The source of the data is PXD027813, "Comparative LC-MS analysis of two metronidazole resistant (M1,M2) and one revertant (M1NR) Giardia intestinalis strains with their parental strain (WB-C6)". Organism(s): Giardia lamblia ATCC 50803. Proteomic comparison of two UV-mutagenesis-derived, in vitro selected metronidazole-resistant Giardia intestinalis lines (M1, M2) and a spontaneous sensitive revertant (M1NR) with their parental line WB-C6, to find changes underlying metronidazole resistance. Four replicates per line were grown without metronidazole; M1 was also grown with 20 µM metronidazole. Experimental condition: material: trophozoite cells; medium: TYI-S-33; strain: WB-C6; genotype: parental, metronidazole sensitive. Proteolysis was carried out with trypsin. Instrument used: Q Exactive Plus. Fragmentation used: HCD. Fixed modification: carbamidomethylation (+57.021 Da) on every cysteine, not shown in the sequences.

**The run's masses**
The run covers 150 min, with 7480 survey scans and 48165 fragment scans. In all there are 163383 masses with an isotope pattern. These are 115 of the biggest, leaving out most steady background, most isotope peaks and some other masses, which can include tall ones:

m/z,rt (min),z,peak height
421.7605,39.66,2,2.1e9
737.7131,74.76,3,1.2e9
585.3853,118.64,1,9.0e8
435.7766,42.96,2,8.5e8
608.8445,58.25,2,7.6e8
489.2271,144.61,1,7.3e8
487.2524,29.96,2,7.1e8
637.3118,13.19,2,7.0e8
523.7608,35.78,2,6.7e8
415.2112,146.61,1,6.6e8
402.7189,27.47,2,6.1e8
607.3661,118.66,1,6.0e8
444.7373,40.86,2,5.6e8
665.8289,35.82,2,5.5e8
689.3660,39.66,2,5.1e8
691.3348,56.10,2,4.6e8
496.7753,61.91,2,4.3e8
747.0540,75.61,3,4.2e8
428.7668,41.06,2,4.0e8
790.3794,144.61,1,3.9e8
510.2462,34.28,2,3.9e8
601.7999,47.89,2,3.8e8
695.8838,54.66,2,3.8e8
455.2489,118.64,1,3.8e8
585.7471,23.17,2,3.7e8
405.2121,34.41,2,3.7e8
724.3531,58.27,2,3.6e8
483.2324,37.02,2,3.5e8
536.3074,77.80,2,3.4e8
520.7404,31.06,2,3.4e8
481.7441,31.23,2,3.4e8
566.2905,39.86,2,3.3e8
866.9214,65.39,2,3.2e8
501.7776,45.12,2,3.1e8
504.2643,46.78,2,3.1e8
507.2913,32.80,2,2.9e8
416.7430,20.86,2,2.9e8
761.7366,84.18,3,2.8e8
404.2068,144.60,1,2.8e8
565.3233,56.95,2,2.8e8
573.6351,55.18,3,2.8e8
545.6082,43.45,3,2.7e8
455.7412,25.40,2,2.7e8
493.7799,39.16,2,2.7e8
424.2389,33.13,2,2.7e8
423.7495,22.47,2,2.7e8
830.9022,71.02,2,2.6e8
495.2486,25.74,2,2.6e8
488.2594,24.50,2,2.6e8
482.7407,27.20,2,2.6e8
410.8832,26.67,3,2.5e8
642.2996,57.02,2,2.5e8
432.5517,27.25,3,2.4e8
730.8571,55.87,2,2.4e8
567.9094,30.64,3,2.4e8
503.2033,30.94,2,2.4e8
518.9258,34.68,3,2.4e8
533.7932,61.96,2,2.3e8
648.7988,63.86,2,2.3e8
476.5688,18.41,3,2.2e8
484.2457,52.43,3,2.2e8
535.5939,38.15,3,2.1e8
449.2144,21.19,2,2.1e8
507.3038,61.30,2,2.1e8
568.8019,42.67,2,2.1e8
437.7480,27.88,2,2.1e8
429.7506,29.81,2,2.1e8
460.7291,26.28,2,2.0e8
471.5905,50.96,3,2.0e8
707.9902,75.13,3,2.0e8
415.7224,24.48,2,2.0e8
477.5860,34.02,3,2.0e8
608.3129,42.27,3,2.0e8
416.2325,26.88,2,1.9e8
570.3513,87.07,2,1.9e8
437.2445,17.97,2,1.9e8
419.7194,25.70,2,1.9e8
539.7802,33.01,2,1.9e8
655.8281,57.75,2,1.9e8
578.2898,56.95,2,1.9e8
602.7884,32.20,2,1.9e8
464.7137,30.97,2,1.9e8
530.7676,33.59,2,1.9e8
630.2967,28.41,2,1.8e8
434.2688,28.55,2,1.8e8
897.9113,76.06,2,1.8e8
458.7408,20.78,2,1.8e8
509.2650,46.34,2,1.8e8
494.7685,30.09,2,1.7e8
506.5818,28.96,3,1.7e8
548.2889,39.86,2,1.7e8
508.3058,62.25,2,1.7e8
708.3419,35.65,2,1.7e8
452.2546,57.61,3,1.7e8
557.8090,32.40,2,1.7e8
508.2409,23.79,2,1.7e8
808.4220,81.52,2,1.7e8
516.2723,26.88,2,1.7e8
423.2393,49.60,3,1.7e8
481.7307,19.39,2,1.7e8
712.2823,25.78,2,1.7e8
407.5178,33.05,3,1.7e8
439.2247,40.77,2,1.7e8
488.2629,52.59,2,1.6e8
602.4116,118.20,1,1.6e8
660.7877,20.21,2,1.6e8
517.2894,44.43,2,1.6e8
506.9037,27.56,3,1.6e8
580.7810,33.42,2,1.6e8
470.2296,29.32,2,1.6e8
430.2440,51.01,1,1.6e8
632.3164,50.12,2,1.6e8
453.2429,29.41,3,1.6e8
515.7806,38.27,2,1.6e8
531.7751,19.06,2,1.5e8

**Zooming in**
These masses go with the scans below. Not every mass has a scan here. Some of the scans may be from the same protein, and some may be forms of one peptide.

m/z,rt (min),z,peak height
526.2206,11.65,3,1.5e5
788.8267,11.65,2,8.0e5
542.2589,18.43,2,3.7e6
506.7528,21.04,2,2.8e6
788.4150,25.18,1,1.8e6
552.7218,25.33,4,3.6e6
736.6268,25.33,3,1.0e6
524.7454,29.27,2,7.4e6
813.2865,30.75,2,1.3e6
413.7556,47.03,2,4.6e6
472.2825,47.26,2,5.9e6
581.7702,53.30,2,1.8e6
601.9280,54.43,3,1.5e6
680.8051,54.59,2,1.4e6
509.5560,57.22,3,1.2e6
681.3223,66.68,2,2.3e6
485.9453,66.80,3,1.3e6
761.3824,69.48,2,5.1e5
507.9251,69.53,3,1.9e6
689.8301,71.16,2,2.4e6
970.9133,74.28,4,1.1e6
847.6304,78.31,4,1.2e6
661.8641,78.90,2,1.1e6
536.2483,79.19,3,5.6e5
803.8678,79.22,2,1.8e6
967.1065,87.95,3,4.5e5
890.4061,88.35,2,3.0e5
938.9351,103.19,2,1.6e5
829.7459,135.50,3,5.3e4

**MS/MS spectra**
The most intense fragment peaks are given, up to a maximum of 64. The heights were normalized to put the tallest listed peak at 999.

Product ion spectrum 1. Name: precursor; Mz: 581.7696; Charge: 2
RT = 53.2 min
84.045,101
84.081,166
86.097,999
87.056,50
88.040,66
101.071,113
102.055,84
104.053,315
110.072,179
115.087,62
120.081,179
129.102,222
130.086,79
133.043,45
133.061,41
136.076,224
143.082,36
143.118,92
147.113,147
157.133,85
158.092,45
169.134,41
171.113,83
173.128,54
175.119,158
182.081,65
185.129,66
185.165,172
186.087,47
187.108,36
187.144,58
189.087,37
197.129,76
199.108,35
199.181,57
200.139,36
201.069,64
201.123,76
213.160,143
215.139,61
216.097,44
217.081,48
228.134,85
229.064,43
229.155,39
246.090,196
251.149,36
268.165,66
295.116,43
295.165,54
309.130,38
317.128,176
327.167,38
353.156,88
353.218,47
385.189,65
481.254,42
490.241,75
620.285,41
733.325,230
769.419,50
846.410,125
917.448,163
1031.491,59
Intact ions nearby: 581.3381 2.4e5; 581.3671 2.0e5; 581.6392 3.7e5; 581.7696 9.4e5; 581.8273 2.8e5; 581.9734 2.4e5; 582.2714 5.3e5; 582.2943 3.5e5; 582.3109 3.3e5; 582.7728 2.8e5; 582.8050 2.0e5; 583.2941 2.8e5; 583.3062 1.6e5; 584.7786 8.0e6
Fragment assignments: 84.045 = immonium E-H2O | 86.097 = immonium L/I | 87.056 = immonium N | 102.055 = immonium E | 104.053 = immonium M | 158.092 = y1-NH3 | 175.119 = y1 | 229.064 = b2-NH3 | 246.090 = b2 | 317.128 = b3 | 490.241 = y3 | 733.325 = y5 | 846.410 = y6 | 917.448 = y7 | 1031.491 = y8
Assignment: MNAINEWER
Probability correct: 99%
Source protein: End-binding protein 1 (EB1, E2RU10)

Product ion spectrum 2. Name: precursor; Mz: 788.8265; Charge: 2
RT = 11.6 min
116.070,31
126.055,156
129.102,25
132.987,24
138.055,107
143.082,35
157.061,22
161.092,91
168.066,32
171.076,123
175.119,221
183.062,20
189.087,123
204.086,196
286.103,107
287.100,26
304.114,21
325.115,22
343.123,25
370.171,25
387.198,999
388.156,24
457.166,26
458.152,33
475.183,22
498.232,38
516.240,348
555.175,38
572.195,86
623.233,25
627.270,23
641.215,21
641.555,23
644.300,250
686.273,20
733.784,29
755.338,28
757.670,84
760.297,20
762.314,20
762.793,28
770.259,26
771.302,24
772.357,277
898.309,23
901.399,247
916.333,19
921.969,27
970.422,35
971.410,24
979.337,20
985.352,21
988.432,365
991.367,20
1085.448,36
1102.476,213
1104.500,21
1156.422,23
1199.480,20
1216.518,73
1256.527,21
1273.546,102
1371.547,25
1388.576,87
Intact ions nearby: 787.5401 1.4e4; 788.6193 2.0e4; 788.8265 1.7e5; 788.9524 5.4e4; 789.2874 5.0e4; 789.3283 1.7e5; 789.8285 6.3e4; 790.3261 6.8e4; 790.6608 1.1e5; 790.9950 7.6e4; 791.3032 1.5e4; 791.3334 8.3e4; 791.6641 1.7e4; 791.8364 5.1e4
Fragment assignments: 161.092 = a2 | 171.076 = b2-H2O | 175.119 = y1 | 189.087 = b2 | 286.103 = b3-H2O | 287.100 = DGN internal | 304.114 = b3 | 343.123 = b4-H2O | 370.171 = y3-NH3 | 387.198 = y3 | 457.166 = b5-H2O | 458.152 = b5-NH3 | 475.183 = b5 | 498.232 = y4-H2O | 516.240 = y4 | 572.195 = b6-NH3 | 627.270 = y5-NH3 | 644.300 = y5 | 686.273 = y12-NH3++ | 755.338 = y6-NH3 | 772.357 = y6 | 901.399 = y7 | 916.333 = b9-NH3 | 970.422 = y8-H2O | 971.410 = y8-NH3 | 988.432 = y8 | 1085.448 = y9-NH3 | 1102.476 = y9 | 1216.518 = y10 | 1273.546 = y11 | 1371.547 = y12-NH3 | 1388.576 = y12
Assignment: STDGNNSEQQEPDR
Probability correct: 99%
Source protein: Uncharacterized protein (GL50803_0033629, A8BN10)

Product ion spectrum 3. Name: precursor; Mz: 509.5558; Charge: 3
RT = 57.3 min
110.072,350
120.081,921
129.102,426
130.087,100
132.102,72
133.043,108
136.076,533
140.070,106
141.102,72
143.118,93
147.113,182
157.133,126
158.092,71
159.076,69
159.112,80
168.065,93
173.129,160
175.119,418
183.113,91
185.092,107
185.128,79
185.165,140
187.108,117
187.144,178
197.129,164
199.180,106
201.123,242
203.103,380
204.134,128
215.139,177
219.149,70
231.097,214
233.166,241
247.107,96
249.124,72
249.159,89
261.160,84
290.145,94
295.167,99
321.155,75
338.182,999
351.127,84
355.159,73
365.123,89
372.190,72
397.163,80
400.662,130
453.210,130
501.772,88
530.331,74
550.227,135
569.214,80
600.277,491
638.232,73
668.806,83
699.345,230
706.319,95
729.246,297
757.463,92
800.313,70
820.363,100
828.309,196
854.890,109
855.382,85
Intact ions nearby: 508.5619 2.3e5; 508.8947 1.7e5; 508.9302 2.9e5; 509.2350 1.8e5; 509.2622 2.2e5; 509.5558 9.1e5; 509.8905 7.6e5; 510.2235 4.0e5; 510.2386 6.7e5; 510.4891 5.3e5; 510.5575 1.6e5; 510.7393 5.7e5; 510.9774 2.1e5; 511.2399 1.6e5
Fragment assignments: 110.072 = immonium H | 120.081 = immonium F | 133.043 = a1 | 136.076 = immonium Y | 158.092 = y1-NH3 | 175.119 = y1 | 321.155 = y2-NH3 | 338.182 = y2 | 365.123 = b6++ | 397.163 = b3 | 453.210 = y3 | 569.214 = b5 | 600.277 = y4 | 699.345 = y5 | 729.246 = b6 | 800.313 = a7 | 828.309 = b7
Assignment: CVHN[Deamidated]GCVVFDYR
Probability correct: 95%
Source protein: Tenascin-like protein (GL50803_0016833, A8B7B6)

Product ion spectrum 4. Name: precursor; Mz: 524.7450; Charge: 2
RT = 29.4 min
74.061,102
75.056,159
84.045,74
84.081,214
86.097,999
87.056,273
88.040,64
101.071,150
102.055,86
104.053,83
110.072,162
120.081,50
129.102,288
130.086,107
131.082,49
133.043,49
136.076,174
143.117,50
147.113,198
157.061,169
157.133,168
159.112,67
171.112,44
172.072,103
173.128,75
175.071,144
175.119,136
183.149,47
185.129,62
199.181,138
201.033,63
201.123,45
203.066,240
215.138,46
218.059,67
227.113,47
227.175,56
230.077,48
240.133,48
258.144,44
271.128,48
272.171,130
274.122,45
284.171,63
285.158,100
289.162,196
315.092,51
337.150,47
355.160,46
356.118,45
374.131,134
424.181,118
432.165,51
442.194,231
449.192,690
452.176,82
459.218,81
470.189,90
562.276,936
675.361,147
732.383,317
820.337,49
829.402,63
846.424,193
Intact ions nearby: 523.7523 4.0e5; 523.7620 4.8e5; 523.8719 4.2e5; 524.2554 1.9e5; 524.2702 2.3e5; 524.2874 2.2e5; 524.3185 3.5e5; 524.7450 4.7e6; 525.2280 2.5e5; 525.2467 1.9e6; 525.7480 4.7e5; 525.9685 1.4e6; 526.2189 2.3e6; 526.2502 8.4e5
Fragment assignments: 86.097 = immonium L/I | 87.056 = immonium N | 88.040 = immonium D | 133.043 = immonium C(cam) | 143.117 = GL-CO internal | 171.112 = GL internal | 172.072 = NG internal | 175.071 = a2 | 175.119 = y1 | 199.181 = LI-CO internal | 203.066 = b2 | 218.059 = CG internal | 227.175 = LI internal | 230.077 = DN internal | 274.122 = IC internal | 285.158 = NGL internal | 289.162 = y3 | 356.118 = b4-H2O | 374.131 = b4 | 432.165 = y4-NH3 | 449.192 = y4 | 470.189 = b5-NH3 | 562.276 = y5 | 675.361 = y6 | 732.383 = y7 | 829.402 = y8-NH3 | 846.424 = y8
Assignment: SDNGLICGGR
Probability correct: 99%
Source protein: Tenascin-like protein (GL50803_0016833, A8B7B6)

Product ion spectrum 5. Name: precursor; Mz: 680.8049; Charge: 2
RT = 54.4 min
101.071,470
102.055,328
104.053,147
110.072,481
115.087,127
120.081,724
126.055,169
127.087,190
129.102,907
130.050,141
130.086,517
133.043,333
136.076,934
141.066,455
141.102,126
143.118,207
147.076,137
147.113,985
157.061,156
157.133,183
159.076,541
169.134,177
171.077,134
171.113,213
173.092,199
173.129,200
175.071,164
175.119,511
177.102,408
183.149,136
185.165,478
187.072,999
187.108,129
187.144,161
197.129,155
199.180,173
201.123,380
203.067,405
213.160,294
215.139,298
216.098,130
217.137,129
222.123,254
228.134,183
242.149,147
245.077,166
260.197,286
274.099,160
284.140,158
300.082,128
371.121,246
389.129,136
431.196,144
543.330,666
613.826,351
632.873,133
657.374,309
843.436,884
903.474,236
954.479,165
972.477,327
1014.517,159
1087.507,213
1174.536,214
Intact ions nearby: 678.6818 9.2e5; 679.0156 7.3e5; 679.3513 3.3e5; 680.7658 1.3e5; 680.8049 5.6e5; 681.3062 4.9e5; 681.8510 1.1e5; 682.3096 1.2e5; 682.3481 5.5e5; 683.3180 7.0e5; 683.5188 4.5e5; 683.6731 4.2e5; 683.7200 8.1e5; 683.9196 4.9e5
Fragment assignments: 102.055 = immonium E | 129.102 = y1-H2O | 130.086 = y1-NH3 | 147.113 = y1 | 159.076 = a2 | 187.072 = b2 | 260.197 = y2 | 371.121 = b4-H2O | 389.129 = b4 | 543.330 = y4 | 657.374 = y5 | 843.436 = y7 | 972.477 = y8 | 1087.507 = y9 | 1174.536 = y10
Assignment: ADSDEGENPWLK
Probability correct: 99%
Source protein: Uncharacterized protein (GL50803_0033629, A8BN10)

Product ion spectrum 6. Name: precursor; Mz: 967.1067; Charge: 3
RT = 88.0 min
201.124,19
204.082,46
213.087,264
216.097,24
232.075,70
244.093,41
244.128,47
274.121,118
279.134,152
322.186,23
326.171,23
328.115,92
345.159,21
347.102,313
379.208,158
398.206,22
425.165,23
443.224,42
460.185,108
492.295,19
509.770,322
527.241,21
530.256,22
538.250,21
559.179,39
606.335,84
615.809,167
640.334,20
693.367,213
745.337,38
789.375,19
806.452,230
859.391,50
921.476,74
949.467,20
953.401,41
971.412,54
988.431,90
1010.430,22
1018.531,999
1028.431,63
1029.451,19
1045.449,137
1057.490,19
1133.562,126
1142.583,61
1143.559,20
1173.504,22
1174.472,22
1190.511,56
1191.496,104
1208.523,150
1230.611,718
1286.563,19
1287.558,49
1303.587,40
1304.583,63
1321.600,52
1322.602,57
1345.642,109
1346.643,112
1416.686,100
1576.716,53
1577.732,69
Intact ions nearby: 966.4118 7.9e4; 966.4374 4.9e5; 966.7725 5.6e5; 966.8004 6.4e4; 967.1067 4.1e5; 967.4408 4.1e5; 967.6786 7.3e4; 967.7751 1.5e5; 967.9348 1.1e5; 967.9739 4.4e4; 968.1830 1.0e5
Fragment assignments: 201.124 = b2 | 204.082 = CA-CO internal | 213.087 = DP internal | 216.097 = SQ internal | 232.075 = CA internal | 244.093 = NE internal | 274.121 = LC internal | 322.186 = y2 | 326.171 = PDL internal | 328.115 = DPD internal | 345.159 = LCA internal | 347.102 = CAD internal | 379.208 = y3 | 425.165 = DPDP internal | 443.224 = b5 | 460.185 = LCAD internal | 492.295 = y4 | 509.770 = y9++ | 530.256 = b6 | 538.250 = PDPDL internal | 606.335 = y5 | 615.809 = y11++ | 640.334 = PDLSNI internal | 693.367 = y6 | 806.452 = y7 | 859.391 = b9 | 921.476 = y8 | 971.412 = b10-NH3 | 988.431 = b10 | 1018.531 = y9 | 1028.431 = b11-NH3 | 1045.449 = b11 | 1133.562 = y10 | 1190.511 = b12-H2O | 1191.496 = b12-NH3 | 1208.523 = b12 | 1230.611 = y11 | 1303.587 = b13-H2O | 1304.583 = b13-NH3 | 1321.600 = b13 | 1322.602 = b13 iso1 | 1345.642 = y12 | 1346.643 = y12 iso1 | 1416.686 = y13 | 1576.716 = y14 | 1577.732 = y14 iso1
Assignment: LSGANSSQNEGYLCADPDPDLSNIGFR as its M+2 isotope
Probability correct: 99%
Source protein: Uncharacterized protein (GL50803_0033629, A8BN10)

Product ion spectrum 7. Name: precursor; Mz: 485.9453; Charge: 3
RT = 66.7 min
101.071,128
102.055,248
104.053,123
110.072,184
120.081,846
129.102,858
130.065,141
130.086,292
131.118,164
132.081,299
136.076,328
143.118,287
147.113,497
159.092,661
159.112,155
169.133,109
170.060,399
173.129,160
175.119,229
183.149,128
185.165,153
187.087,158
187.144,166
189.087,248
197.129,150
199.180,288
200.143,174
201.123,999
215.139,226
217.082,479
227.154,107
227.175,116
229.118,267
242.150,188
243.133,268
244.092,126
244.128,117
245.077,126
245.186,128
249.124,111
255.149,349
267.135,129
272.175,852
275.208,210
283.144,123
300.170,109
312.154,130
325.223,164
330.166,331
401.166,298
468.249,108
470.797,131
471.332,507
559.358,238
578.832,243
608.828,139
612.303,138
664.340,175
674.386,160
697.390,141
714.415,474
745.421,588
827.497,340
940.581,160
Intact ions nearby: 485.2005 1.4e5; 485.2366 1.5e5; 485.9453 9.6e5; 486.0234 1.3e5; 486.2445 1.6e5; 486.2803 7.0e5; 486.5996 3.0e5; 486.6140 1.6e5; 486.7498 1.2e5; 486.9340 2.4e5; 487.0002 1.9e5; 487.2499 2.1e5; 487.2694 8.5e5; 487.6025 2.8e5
Fragment assignments: 102.055 = immonium E | 129.102 = y1-H2O | 130.086 = y1-NH3 | 147.113 = y1 | 159.092 = immonium W | 272.175 = a2 | 275.208 = y2 | 300.170 = b2 | 312.154 = ISE-H2O internal | 325.223 = PVK internal | 330.166 = ISE internal | 470.797 = y8++ | 471.332 = y4 | 578.832 = y10++ | 697.390 = y6-NH3 | 714.415 = y6 | 827.497 = y7 | 940.581 = y8
Assignment: WISELLNEPVKK
Probability correct: 99%
Source protein: End-binding protein 1 (EB1, E2RU10)

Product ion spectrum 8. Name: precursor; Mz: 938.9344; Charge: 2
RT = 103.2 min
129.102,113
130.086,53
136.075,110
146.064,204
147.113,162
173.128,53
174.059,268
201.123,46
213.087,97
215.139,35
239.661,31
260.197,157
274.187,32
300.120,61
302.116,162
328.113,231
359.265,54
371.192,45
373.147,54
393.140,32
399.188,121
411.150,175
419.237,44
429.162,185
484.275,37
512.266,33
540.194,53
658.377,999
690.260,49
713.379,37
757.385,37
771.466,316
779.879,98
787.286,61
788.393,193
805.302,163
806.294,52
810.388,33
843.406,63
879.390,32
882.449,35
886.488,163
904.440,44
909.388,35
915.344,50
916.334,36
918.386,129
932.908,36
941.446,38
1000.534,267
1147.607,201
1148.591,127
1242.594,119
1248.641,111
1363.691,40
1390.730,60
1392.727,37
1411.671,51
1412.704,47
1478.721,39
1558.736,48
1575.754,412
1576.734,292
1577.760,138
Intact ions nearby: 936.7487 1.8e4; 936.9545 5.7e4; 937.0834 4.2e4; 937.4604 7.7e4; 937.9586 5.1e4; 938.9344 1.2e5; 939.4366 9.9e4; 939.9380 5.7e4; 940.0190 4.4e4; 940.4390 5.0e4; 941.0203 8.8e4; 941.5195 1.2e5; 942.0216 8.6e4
Fragment assignments: 129.102 = y1-H2O | 130.086 = y1-NH3 | 146.064 = a1 | 147.113 = y1 | 174.059 = b1 | 213.087 = PD internal | 260.197 = y2 | 300.120 = PSD internal | 302.116 = b2 | 328.113 = PDD internal | 359.265 = y3 | 399.188 = PSDV internal | 429.162 = PDDT internal | 658.377 = y6 | 771.466 = y7 | 779.879 = y14-NH3++ | 788.393 = y14++ | 843.406 = y15-H2O++ | 886.488 = y8 | 1000.534 = y9 | 1147.607 = y10 | 1248.641 = y11 | 1363.691 = y12 | 1478.721 = y13 | 1558.736 = y14-NH3 | 1575.754 = y14
Assignment: [Acetyl]-MQPDDTFNDLPSDVLK
Probability correct: 99%
Source protein: Tetratricopeptide repeat-containing protein (GL50803_0028657, A8BJV0)

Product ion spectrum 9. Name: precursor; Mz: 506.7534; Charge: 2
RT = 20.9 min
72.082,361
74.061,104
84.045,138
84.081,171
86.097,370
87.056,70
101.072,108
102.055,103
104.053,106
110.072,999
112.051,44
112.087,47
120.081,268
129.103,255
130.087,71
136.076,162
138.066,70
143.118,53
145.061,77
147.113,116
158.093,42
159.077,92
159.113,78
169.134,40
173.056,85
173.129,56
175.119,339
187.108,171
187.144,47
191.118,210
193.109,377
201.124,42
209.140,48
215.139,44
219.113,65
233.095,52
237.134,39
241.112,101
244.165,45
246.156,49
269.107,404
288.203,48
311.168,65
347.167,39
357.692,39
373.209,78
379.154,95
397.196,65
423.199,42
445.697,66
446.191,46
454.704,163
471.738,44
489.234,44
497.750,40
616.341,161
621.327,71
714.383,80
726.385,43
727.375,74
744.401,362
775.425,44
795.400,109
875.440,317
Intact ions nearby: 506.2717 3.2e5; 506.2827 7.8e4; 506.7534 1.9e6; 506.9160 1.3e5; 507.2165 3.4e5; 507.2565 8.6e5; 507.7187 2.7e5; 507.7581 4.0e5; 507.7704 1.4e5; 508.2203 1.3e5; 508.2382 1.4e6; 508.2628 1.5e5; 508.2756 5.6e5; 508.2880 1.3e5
Fragment assignments: 72.082 = immonium V | 84.045 = immonium Q-NH3 | 86.097 = immonium L/I | 101.072 = immonium Q | 104.053 = immonium M | 110.072 = immonium H | 112.087 = immonium R-NH3 | 145.061 = GD-CO internal | 158.093 = y1-NH3 | 173.056 = GD internal | 175.119 = y1 | 241.112 = a2 | 269.107 = b2 | 347.167 = y3 | 379.154 = b3-H2O | 497.750 = p-H2O++ | 616.341 = y6 | 726.385 = y7-H2O | 727.375 = y7-NH3 | 744.401 = y7 | 875.440 = y8
Assignment: HMQGLVGDR
Probability correct: 99%
Source protein: Endothelin-converting enzyme 2 (GL50803_004349, A8B1X1)

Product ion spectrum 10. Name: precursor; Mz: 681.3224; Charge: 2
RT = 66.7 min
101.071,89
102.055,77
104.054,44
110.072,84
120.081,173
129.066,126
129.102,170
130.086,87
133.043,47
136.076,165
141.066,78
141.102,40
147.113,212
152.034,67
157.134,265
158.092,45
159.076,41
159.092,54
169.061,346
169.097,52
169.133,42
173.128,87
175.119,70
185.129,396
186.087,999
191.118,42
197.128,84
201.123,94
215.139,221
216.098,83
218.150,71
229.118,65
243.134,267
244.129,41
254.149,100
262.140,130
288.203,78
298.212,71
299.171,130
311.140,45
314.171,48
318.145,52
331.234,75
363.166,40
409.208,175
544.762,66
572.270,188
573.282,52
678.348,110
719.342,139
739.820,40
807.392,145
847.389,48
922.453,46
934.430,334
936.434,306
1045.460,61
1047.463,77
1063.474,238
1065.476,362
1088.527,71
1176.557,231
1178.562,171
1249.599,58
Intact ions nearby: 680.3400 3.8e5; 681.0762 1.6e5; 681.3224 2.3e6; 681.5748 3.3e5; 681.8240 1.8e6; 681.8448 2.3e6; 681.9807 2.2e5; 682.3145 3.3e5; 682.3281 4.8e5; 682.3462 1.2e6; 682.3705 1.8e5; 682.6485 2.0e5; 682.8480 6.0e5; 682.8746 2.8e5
Fragment assignments: 101.071 = immonium Q | 102.055 = immonium E | 120.081 = immonium F | 129.102 = y1-H2O | 130.086 = y1-NH3 | 136.076 = immonium Y | 147.113 = y1 | 158.092 = a2 | 169.061 = b2-NH3 | 186.087 = b2 | 215.139 = LE-CO internal | 216.098 = SQ internal | 243.134 = LE internal | 244.129 = y2-H2O | 262.140 = y2 | 299.171 = b3 | 311.140 = FY internal | 363.166 = SQF internal | 409.208 = y3 | 572.270 = y4 | 719.342 = y5 | 934.430 = y7 | 1045.460 = y8-H2O | 1063.474 = y8 | 1176.557 = y9
Assignment: GQLESQFYFDK
Probability correct: 99%
Source protein: End-binding protein 1 (EB1, E2RU10)
Apparently also in the isolation window: LAIEEESMELAK [z=2] - 185.129 = b2 | 218.150 = y2 | 298.212 = b3 | 331.234 = y3 | 678.348 = y6 | 807.392 = y7 | 936.434 = y8 | 1065.476 = y9 | 1178.562 = y10 | 1249.599 = y11

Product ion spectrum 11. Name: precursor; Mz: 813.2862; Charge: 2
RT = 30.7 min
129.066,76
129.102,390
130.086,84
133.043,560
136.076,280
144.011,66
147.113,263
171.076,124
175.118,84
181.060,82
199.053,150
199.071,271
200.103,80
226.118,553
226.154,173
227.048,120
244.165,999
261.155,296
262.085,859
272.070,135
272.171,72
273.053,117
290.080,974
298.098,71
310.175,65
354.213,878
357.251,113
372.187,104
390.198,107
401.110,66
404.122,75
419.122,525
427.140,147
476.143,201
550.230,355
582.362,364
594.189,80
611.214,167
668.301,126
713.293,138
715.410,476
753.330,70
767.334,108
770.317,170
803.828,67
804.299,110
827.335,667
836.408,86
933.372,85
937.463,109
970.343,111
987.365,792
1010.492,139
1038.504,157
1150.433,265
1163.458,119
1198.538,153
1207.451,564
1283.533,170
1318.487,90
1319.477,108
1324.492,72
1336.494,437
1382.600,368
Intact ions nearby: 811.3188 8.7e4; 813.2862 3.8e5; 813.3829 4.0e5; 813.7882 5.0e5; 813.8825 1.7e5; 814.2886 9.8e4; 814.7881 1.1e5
Fragment assignments: 129.102 = y1-H2O | 130.086 = y1-NH3 | 133.043 = a1 | 136.076 = immonium Y | 147.113 = y1 | 261.155 = y2 | 262.085 = a2 | 272.070 = b2-H2O | 290.080 = b2 | 372.187 = y3-H2O | 390.198 = y3 | 401.110 = b3-H2O | 404.122 = CEN internal | 419.122 = b3 | 476.143 = b4 | 550.230 = y4 | 713.293 = y5 | 770.317 = y6 | 827.335 = y7 | 970.343 = y8-NH3 | 987.365 = y8 | 1150.433 = y9 | 1207.451 = y10 | 1318.487 = y11-H2O | 1319.477 = y11-NH3 | 1336.494 = y11
Assignment: CEEGYCGGYCENK
Probability correct: 99%
Source protein: Tenascin-like protein (GL50803_0016833, A8B7B6)

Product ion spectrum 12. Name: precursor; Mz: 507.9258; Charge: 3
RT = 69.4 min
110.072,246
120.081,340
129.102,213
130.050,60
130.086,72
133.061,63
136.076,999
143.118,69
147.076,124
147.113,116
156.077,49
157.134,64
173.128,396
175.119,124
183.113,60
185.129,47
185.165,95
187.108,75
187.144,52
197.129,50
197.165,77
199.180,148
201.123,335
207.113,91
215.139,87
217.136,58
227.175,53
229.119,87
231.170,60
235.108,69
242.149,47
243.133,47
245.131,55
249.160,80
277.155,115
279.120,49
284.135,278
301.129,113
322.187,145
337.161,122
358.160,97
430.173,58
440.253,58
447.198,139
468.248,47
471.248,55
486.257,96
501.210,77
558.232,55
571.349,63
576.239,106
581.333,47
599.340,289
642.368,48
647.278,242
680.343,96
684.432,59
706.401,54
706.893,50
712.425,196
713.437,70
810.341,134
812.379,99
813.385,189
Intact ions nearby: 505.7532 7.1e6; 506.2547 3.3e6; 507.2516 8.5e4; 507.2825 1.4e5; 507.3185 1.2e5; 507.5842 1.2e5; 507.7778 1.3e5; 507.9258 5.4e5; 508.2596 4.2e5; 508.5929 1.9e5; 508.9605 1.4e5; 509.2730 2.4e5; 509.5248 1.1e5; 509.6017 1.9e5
Fragment assignments: 110.072 = immonium H | 130.050 = y1-NH3 | 136.076 = immonium Y | 147.076 = y1 | 284.135 = y2 | 358.160 = IED internal | 430.173 = y3-NH3 | 447.198 = y3 | 468.248 = b4-H2O | 471.248 = IEDI internal | 486.257 = b4 | 501.210 = AEYH internal | 558.232 = y4-H2O | 576.239 = y4 | 581.333 = b5-H2O | 599.340 = b5 | 647.278 = y5 | 684.432 = a6 | 712.425 = b6 | 810.341 = y6
Assignment: KIEDILYAEYHQ
Probability correct: 99%
Source protein: End-binding protein 1 (EB1, E2RU10)

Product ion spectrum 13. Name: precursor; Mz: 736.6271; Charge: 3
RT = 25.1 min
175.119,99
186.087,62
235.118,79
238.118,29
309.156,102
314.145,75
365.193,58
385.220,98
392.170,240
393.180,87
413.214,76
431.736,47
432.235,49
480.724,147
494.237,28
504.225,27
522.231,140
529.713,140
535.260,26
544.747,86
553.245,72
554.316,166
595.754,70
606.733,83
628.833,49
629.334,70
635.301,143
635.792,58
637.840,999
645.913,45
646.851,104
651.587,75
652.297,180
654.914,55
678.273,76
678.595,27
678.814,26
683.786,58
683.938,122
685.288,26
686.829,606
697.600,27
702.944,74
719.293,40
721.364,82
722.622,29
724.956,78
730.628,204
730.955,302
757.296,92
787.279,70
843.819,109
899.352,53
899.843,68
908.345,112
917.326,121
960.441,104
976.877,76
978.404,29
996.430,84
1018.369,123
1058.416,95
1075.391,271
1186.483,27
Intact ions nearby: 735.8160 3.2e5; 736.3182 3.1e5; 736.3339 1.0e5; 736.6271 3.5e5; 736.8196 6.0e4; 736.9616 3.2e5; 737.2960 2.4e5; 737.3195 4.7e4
Fragment assignments: 175.119 = y1 | 238.118 = b3-H2O | 309.156 = b6-H2O++ | 392.170 = y3 | 494.237 = a5 | 504.225 = b5-H2O | 522.231 = b5 | 595.754 = b11++ | 606.733 = y10++ | 651.587 = y16+++ | 683.938 = y17+++ | 702.944 = y18+++ | 730.628 = p-H2O+++ | 730.955 = p-NH3+++ | 757.296 = y6 | 787.279 = y13++ | 843.819 = y14++ | 899.352 = y15-H2O++ | 899.843 = b16-H2O++ | 908.345 = y15++ | 917.326 = y7 | 976.877 = y16++ | 978.404 = b9-H2O | 996.430 = b9 | 1018.369 = y8 | 1075.391 = y9
Assignment: TGPHEICSNHGTCSYDGCR
Probability correct: 99%
Source protein: Tenascin-like protein (GL50803_0016833, A8B7B6)

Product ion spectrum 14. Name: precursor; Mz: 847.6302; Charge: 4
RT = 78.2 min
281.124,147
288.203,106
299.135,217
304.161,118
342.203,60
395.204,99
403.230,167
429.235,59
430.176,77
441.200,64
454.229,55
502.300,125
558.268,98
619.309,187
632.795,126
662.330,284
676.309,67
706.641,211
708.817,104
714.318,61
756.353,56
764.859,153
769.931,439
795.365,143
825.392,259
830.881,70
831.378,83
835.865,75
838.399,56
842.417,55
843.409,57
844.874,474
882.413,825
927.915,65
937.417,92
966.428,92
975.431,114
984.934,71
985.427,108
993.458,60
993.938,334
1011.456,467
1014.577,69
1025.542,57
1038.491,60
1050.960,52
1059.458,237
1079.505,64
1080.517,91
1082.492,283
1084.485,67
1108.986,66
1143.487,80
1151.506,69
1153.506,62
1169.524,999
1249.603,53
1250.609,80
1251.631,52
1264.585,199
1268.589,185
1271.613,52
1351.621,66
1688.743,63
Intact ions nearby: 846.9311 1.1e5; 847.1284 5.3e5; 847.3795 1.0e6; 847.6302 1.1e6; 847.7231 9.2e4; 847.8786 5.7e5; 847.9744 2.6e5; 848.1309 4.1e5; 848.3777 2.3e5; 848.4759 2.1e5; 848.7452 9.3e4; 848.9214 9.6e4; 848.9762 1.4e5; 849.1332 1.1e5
Fragment assignments: 281.124 = PSN-H2O internal | 299.135 = PSN internal | 304.161 = y2 | 395.204 = b4 | 403.230 = y3 | 430.176 = PSNM internal | 441.200 = PIDD internal | 502.300 = y4 | 558.268 = b5 | 662.330 = y5 | 706.641 = b18+++ | 764.859 = b13++ | 825.392 = y6 | 835.865 = b14-H2O++ | 844.874 = b14++ | 882.413 = y7 | 927.915 = b16-H2O++ | 975.431 = b8 | 984.934 = b17-H2O++ | 985.427 = b17-NH3++ | 993.938 = b17++ | 1011.456 = y8 | 1059.458 = b18++ | 1082.492 = y9 | 1108.986 = b19++ | 1151.506 = y10-H2O | 1169.524 = y10 | 1268.589 = y11 | 1688.743 = b14
Assignment: HSGLYCEKPIDDLCPSNMVSAEGYCVVER as its M+2 isotope
Probability correct: 99%
Source protein: Tenascin-like protein (GL50803_0016833, A8B7B6)

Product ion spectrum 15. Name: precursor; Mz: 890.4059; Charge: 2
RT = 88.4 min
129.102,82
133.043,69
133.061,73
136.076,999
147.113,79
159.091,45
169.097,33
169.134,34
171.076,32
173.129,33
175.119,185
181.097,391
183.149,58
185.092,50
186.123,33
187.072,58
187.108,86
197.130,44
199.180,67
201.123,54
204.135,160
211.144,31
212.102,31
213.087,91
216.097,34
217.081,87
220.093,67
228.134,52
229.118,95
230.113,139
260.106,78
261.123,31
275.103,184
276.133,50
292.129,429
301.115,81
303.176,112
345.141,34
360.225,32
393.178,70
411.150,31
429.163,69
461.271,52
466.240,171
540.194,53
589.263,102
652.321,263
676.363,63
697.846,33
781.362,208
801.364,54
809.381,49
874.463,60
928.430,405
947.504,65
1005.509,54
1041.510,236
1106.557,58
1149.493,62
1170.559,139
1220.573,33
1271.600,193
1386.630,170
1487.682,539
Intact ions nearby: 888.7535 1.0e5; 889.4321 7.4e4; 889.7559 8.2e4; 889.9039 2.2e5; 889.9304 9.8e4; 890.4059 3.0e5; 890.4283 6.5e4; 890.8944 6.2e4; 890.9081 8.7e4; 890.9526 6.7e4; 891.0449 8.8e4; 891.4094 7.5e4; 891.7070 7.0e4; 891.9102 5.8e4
Fragment assignments: 136.076 = immonium Y | 159.091 = immonium W | 175.119 = y1 | 212.102 = QT-H2O internal | 217.081 = TD internal | 230.113 = QT internal | 275.103 = b2-NH3 | 292.129 = b2 | 303.176 = y2 | 345.141 = QTD internal | 393.178 = b3 | 466.240 = y3 | 652.321 = y4 | 781.362 = y5 | 928.430 = y6 | 1041.510 = y7 | 1170.559 = y8 | 1271.600 = y9 | 1386.630 = y10 | 1487.682 = y11
Assignment: YQTDTEIFEWYQR as its M+1 isotope
Probability correct: 99%
Source protein: Endothelin-converting enzyme 2 (GL50803_004349, A8B1X1)

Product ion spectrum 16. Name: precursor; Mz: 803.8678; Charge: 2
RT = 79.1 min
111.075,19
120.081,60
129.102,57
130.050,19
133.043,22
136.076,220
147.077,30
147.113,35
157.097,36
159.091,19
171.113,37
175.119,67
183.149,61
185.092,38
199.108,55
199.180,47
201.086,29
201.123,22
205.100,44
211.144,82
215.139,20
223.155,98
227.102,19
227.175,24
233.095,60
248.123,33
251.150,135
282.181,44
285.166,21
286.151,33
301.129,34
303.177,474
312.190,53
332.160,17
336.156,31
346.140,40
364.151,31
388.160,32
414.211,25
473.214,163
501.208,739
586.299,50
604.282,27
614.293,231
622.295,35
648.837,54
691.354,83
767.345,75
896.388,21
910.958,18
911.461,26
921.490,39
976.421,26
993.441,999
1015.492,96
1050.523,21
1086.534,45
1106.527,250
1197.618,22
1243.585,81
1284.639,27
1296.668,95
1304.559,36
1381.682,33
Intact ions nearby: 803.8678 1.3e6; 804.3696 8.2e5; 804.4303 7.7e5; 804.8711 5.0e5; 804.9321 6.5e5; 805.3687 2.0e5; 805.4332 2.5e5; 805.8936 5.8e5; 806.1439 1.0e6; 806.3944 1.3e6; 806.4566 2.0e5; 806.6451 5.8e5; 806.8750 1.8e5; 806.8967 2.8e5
Fragment assignments: 136.076 = immonium Y | 159.091 = immonium W | 175.119 = y1 | 183.149 = LP-CO internal | 199.108 = PE-CO internal | 201.086 = b2 | 211.144 = LP internal | 223.155 = HL-CO internal | 227.102 = PE internal | 251.150 = HL internal | 285.166 = y2-H2O | 286.151 = y2-NH3 | 301.129 = YH internal | 303.177 = y2 | 336.156 = a3 | 346.140 = b3-H2O | 364.151 = b3 | 388.160 = SYH internal | 414.211 = YHL internal | 473.214 = a4 | 501.208 = b4 | 586.299 = a5 | 604.282 = y4 | 614.293 = b5 | 622.295 = y9++ | 767.345 = y5 | 896.388 = y6 | 976.421 = y7-NH3 | 993.441 = y7 | 1106.527 = y8 | 1243.585 = y9 | 1304.559 = b10
Assignment: [Acetyl]-ASYHLPEYWDQR
Probability correct: 99%
Source protein: Endothelin-converting enzyme 2 (GL50803_004349, A8B1X1)

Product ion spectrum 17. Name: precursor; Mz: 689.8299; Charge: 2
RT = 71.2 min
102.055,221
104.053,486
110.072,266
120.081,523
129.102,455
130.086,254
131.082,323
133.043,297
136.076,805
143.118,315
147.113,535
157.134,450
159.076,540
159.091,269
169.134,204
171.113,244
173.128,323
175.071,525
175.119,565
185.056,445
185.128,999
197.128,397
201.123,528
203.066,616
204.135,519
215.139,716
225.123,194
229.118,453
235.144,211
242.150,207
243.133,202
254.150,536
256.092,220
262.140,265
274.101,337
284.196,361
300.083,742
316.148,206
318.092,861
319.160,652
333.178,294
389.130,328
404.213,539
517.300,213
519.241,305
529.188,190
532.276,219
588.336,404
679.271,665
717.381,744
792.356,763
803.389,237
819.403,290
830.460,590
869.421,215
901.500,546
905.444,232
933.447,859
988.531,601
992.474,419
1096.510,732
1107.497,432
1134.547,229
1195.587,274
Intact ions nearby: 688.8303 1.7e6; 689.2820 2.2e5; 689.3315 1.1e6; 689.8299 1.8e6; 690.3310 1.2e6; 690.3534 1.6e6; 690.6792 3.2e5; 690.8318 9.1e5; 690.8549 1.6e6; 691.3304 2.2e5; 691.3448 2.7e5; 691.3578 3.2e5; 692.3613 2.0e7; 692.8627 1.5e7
Fragment assignments: 102.055 = immonium E | 129.102 = y1-H2O | 130.086 = y1-NH3 | 131.082 = a2 | 133.043 = immonium C(cam) | 147.113 = y1 | 159.076 = b2 | 204.135 = y2 | 254.150 = b3-H2O | 316.148 = LDS internal | 319.160 = y3 | 519.241 = y5 | 679.271 = y6 | 792.356 = y7 | 905.444 = y8 | 992.474 = y9 | 1107.497 = y10
Assignment: GTLDSLLCAEN[Deamidated]GK
Probability correct: 99%
Source protein: Endothelin-converting enzyme 2 (GL50803_004349, A8B1X1)

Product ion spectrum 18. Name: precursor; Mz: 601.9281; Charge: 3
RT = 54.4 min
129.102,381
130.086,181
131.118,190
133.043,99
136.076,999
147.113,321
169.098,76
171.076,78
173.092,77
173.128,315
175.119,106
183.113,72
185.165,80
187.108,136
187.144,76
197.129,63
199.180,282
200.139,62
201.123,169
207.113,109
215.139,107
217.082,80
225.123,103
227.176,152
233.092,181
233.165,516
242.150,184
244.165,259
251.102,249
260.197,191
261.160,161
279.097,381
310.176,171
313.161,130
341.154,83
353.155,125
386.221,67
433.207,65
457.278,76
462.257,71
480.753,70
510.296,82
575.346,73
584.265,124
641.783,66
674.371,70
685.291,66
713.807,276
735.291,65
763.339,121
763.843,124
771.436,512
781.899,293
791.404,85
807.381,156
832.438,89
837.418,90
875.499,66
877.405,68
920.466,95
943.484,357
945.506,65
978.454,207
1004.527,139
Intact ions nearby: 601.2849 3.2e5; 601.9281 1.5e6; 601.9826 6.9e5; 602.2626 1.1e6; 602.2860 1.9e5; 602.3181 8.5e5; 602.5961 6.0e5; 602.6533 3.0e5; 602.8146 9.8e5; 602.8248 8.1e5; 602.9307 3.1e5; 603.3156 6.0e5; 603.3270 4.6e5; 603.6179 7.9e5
Fragment assignments: 129.102 = y1-H2O | 130.086 = y1-NH3 | 133.043 = immonium C(cam) | 136.076 = immonium Y | 147.113 = y1 | 251.102 = a2 | 279.097 = b2 | 310.176 = y2 | 510.296 = y4 | 584.265 = y9++ | 641.783 = y10++ | 685.291 = y11++ | 713.807 = y12++ | 763.339 = y13++ | 763.843 = y13++ iso1 | 807.381 = y6 | 920.466 = y7
Assignment: YDVGSDSCICHSLYK
Probability correct: 99%
Source protein: Tenascin-like protein (GL50803_0016833, A8B7B6)

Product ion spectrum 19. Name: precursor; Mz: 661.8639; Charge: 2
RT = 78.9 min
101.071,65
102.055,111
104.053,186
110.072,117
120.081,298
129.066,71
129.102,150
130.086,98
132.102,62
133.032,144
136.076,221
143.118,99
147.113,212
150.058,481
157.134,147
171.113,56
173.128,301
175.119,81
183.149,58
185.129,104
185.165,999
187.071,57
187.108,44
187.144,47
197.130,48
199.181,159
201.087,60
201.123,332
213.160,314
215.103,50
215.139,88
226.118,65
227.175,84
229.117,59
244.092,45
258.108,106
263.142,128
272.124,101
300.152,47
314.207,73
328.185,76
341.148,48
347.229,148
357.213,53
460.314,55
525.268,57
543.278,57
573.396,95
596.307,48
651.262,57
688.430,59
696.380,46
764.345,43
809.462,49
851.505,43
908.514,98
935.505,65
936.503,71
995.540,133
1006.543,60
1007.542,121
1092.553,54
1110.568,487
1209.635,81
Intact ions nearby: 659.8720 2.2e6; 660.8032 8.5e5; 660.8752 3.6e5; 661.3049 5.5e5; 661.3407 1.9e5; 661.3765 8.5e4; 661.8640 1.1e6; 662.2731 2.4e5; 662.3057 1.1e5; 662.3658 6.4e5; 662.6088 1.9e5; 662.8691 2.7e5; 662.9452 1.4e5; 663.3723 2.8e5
Fragment assignments: 129.102 = y1-H2O | 130.086 = y1-NH3 | 136.076 = immonium Y | 147.113 = y1 | 185.165 = a2 | 213.160 = b2 | 314.207 = LLS internal | 328.185 = b3 | 347.229 = y3 | 460.314 = y4 | 573.396 = y5 | 688.430 = y6 | 908.514 = y8 | 995.540 = y9 | 1092.553 = y10-H2O | 1110.568 = y10 | 1209.635 = y11
Assignment: IVDSGYDLLSIK
Probability correct: 99%
Source protein: Uncharacterized protein (GL50803_0033629, A8BN10)

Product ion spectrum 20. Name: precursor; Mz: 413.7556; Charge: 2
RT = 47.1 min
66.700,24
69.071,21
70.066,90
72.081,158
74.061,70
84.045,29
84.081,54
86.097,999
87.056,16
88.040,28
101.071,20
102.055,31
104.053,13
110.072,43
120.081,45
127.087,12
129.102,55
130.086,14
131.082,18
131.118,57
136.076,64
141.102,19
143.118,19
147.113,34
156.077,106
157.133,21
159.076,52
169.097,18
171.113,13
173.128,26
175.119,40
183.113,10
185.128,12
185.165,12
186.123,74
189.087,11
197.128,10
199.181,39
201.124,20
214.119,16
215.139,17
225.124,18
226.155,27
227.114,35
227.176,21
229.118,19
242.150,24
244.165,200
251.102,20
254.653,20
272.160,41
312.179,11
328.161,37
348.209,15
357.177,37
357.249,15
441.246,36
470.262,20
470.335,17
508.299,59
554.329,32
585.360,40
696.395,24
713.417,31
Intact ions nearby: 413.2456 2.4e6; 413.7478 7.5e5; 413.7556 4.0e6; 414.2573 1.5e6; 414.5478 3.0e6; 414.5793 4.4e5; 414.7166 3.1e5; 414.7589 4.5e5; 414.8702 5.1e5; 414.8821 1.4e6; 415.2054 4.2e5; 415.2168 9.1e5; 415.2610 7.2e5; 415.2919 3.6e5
Fragment assignments: 70.066 = immonium P | 84.045 = immonium Q-NH3 | 84.081 = immonium K-NH3 | 86.097 = immonium L/I | 88.040 = immonium D | 101.071 = immonium Q | 129.102 = y1-H2O | 130.086 = y1-NH3 | 147.113 = y1 | 199.181 = LL-CO internal | 201.124 = DL-CO internal | 225.124 = b2-NH3 | 226.155 = y2-H2O | 227.176 = LL internal | 229.118 = DL internal | 242.150 = b2 | 244.165 = y2 | 348.209 = y6-H2O++ | 357.177 = b3 | 357.249 = y3 | 470.262 = b4 | 470.335 = y4 | 585.360 = y5 | 696.395 = y6-NH3 | 713.417 = y6
Assignment: IQDLLPK
Probability correct: 99%
Source protein: Endothelin-converting enzyme 2 (GL50803_004349, A8B1X1)

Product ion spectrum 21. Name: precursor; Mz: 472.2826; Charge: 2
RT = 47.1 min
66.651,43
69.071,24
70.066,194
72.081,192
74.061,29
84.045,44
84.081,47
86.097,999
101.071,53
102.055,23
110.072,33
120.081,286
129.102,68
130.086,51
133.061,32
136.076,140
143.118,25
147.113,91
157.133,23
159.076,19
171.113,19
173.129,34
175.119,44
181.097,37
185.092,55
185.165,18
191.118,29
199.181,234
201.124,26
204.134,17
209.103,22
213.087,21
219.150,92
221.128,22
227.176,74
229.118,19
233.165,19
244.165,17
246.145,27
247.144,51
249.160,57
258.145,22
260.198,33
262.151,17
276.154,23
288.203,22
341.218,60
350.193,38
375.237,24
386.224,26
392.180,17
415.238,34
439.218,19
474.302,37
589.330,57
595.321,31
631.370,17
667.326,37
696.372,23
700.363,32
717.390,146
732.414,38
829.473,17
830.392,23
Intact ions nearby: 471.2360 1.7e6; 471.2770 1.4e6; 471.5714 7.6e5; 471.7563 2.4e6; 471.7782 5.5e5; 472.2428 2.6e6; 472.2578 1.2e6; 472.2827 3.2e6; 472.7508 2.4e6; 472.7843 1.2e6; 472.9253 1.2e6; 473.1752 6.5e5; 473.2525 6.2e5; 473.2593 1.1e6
Fragment assignments: 72.081 = immonium V | 84.045 = immonium Q-NH3 | 86.097 = immonium L/I | 101.071 = immonium Q | 173.129 = LS-CO internal | 175.119 = y1 | 199.181 = a2 | 201.124 = LS internal | 227.176 = b2 | 262.151 = y2 | 350.193 = y6-H2O++ | 375.237 = y3 | 474.302 = y4 | 589.330 = y5 | 700.363 = y6-NH3 | 717.390 = y6
Assignment: IIQDVLSR
Probability correct: 99%
Source protein: End-binding protein 1 (EB1, E2RU10)
Apparently also in the isolation window: IYDLYEK [z=2] - 147.113 = y1 | 276.154 = y2 | 392.180 = b3 | 439.218 = y3 | 667.326 = y5 | 830.392 = y6

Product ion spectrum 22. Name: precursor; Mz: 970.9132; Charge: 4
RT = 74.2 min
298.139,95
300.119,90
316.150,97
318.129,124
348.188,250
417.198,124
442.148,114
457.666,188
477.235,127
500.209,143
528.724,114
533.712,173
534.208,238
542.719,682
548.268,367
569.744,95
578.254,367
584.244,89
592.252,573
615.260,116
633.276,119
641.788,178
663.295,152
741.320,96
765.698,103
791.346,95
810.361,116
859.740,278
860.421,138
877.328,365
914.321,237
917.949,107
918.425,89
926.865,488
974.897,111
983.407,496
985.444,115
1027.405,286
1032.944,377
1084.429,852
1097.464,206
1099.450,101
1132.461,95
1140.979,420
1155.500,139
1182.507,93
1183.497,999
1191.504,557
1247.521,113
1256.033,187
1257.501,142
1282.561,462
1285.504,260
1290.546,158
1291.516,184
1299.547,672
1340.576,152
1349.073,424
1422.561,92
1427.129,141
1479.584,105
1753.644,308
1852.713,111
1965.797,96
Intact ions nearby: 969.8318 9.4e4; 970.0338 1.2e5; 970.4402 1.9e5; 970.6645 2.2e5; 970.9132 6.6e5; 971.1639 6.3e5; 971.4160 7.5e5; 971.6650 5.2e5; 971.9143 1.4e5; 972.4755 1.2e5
Fragment assignments: 298.139 = VSE-H2O internal | 300.119 = SET-H2O internal | 316.150 = VSE internal | 318.129 = SET internal | 348.188 = y3 | 417.198 = VSET internal | 442.148 = b4 | 457.666 = b8++ | 477.235 = y4 | 533.712 = b10-H2O++ | 534.208 = b10-NH3++ | 542.719 = b10++ | 548.268 = y5 | 592.252 = b11++ | 633.276 = b12-NH3++ | 641.788 = b12++ | 663.295 = y6 | 741.320 = b14-NH3++ | 791.346 = b15-H2O++ | 810.361 = y7 | 877.328 = y15++ | 914.321 = b8 | 926.865 = y16++ | 974.897 = y17-NH3++ | 983.407 = y17++ | 1027.405 = b9 | 1032.944 = y18++ | 1084.429 = b10 | 1097.464 = y19++ | 1099.450 = y9 | 1132.461 = y20-NH3++ | 1140.979 = y20++ | 1155.500 = a11 | 1182.507 = y21-H2O++ | 1183.497 = b11 | 1191.504 = y21++ | 1247.521 = y22-NH3++ | 1256.033 = y22++ | 1282.561 = b12 | 1285.504 = y11 | 1290.546 = y23-H2O++ | 1299.547 = y23++ | 1340.576 = y24-NH3++ | 1349.073 = y24++ | 1422.561 = y12 | 1427.129 = y26++ | 1479.584 = y13 | 1753.644 = y15 | 1852.713 = y16 | 1965.797 = y17
Assignment: SGCHPTNCLGVVSETSEVLVCNGHGECEFDAENSK as its M+1 isotope
Probability correct: 99%
Source protein: Tenascin-like protein (GL50803_0016833, A8B7B6)

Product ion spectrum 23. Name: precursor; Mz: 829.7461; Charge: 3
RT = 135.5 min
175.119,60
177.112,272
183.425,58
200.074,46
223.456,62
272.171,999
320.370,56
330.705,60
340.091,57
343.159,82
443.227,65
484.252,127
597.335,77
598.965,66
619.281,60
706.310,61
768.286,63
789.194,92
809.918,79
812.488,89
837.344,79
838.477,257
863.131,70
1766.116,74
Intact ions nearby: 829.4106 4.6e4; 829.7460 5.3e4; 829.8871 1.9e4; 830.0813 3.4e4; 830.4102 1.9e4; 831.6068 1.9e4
Fragment assignments: 175.119 = y1 | 272.171 = y2 | 343.159 = b3 | 484.252 = y4 | 597.335 = y5 | 838.477 = y7
Assignment: NDLDEAIYSWEQAIQLLPDPR as its M+1 isotope
Probability correct: 90%
Source protein: Tetratricopeptide repeat-containing protein (GL50803_0028657, A8BJV0)

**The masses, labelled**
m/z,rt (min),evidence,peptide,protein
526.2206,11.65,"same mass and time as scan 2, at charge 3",STDGNNSEQQEPDR,Uncharacterized protein (A8BN10)
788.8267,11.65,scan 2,STDGNNSEQQEPDR,Uncharacterized protein (A8BN10)
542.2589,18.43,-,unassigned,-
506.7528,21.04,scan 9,HMQGLVGDR,Endothelin-converting enzyme 2 (A8B1X1)
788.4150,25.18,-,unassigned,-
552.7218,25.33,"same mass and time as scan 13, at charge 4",TGPHEICSNHGTCSYDGCR,Tenascin-like protein (A8B7B6)
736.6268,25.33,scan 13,TGPHEICSNHGTCSYDGCR,Tenascin-like protein (A8B7B6)
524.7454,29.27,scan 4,SDNGLICGGR,Tenascin-like protein (A8B7B6)
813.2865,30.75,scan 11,CEEGYCGGYCENK,Tenascin-like protein (A8B7B6)
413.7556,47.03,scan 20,IQDLLPK,Endothelin-converting enzyme 2 (A8B1X1)
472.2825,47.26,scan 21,IIQDVLSR,EB1
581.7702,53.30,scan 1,MNAINEWER,EB1
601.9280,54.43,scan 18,YDVGSDSCICHSLYK,Tenascin-like protein (A8B7B6)
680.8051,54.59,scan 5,ADSDEGENPWLK,Uncharacterized protein (A8BN10)
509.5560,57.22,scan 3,CVHN[Deamidated]GCVVFDYR,Tenascin-like protein (A8B7B6)
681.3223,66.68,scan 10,GQLESQFYFDK,EB1
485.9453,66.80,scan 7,WISELLNEPVKK,EB1
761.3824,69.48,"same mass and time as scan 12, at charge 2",KIEDILYAEYHQ,EB1
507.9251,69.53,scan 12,KIEDILYAEYHQ,EB1
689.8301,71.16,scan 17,GTLDSLLCAEN[Deamidated]GK,Endothelin-converting enzyme 2 (A8B1X1)
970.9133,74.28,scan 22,SGCHPTNCLGVVSETSEVLVCNGHGECEFDAENSK as its M+1 isotope,Tenascin-like protein (A8B7B6)
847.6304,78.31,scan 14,HSGLYCEKPIDDLCPSNMVSAEGYCVVER as its M+2 isotope,Tenascin-like protein (A8B7B6)
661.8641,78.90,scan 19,IVDSGYDLLSIK,Uncharacterized protein (A8BN10)
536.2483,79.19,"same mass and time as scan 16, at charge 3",[Acetyl]-ASYHLPEYWDQR,Endothelin-converting enzyme 2 (A8B1X1)
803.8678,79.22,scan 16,[Acetyl]-ASYHLPEYWDQR,Endothelin-converting enzyme 2 (A8B1X1)
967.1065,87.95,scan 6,LSGANSSQNEGYLCADPDPDLSNIGFR as its M+2 isotope,Uncharacterized protein (A8BN10)
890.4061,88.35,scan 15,YQTDTEIFEWYQR as its M+1 isotope,Endothelin-converting enzyme 2 (A8B1X1)
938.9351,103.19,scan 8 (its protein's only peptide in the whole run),[Acetyl]-MQPDDTFNDLPSDVLK,Tetratricopeptide repeat-containing protein (A8BJV0) (rests on one peptide)
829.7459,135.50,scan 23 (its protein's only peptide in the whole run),NDLDEAIYSWEQAIQLLPDPR as its M+1 isotope,Tetratricopeptide repeat-containing protein (A8BJV0) (rests on one peptide)

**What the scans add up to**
- Scans 1, 7, 10, 12 and 21: 5 peptides of End-binding protein 1 (EB1, E2RU10). These scans cover residues 24-35, 64-72, 78-85, 181-191 and 227-238 of its 238 residues.
- Scans 2, 5, 6 and 19: 4 peptides of Uncharacterized protein (GL50803_0033629, A8BN10). These scans cover residues 90-101, 212-238, 261-272 and 344-357 of its 375 residues.
- Scans 3, 4, 11, 13, 14, 18 and 22: 7 peptides of Tenascin-like protein (GL50803_0016833, A8B7B6). These scans cover residues 28-39, 105-133, 136-145, 169-203, 330-361 and 484-498 of its 605 residues.
- Scans 8 and 23: 2 peptides of Tetratricopeptide repeat-containing protein (GL50803_0028657, A8BJV0). These scans cover residues 1-16 and 32-52 of its 148 residues.
- Scans 9, 15, 16, 17 and 20: 5 peptides of Endothelin-converting enzyme 2 (GL50803_004349, A8B1X1). These scans cover residues 2-26, 34-40, 81-89 and 116-128 of its 213 residues.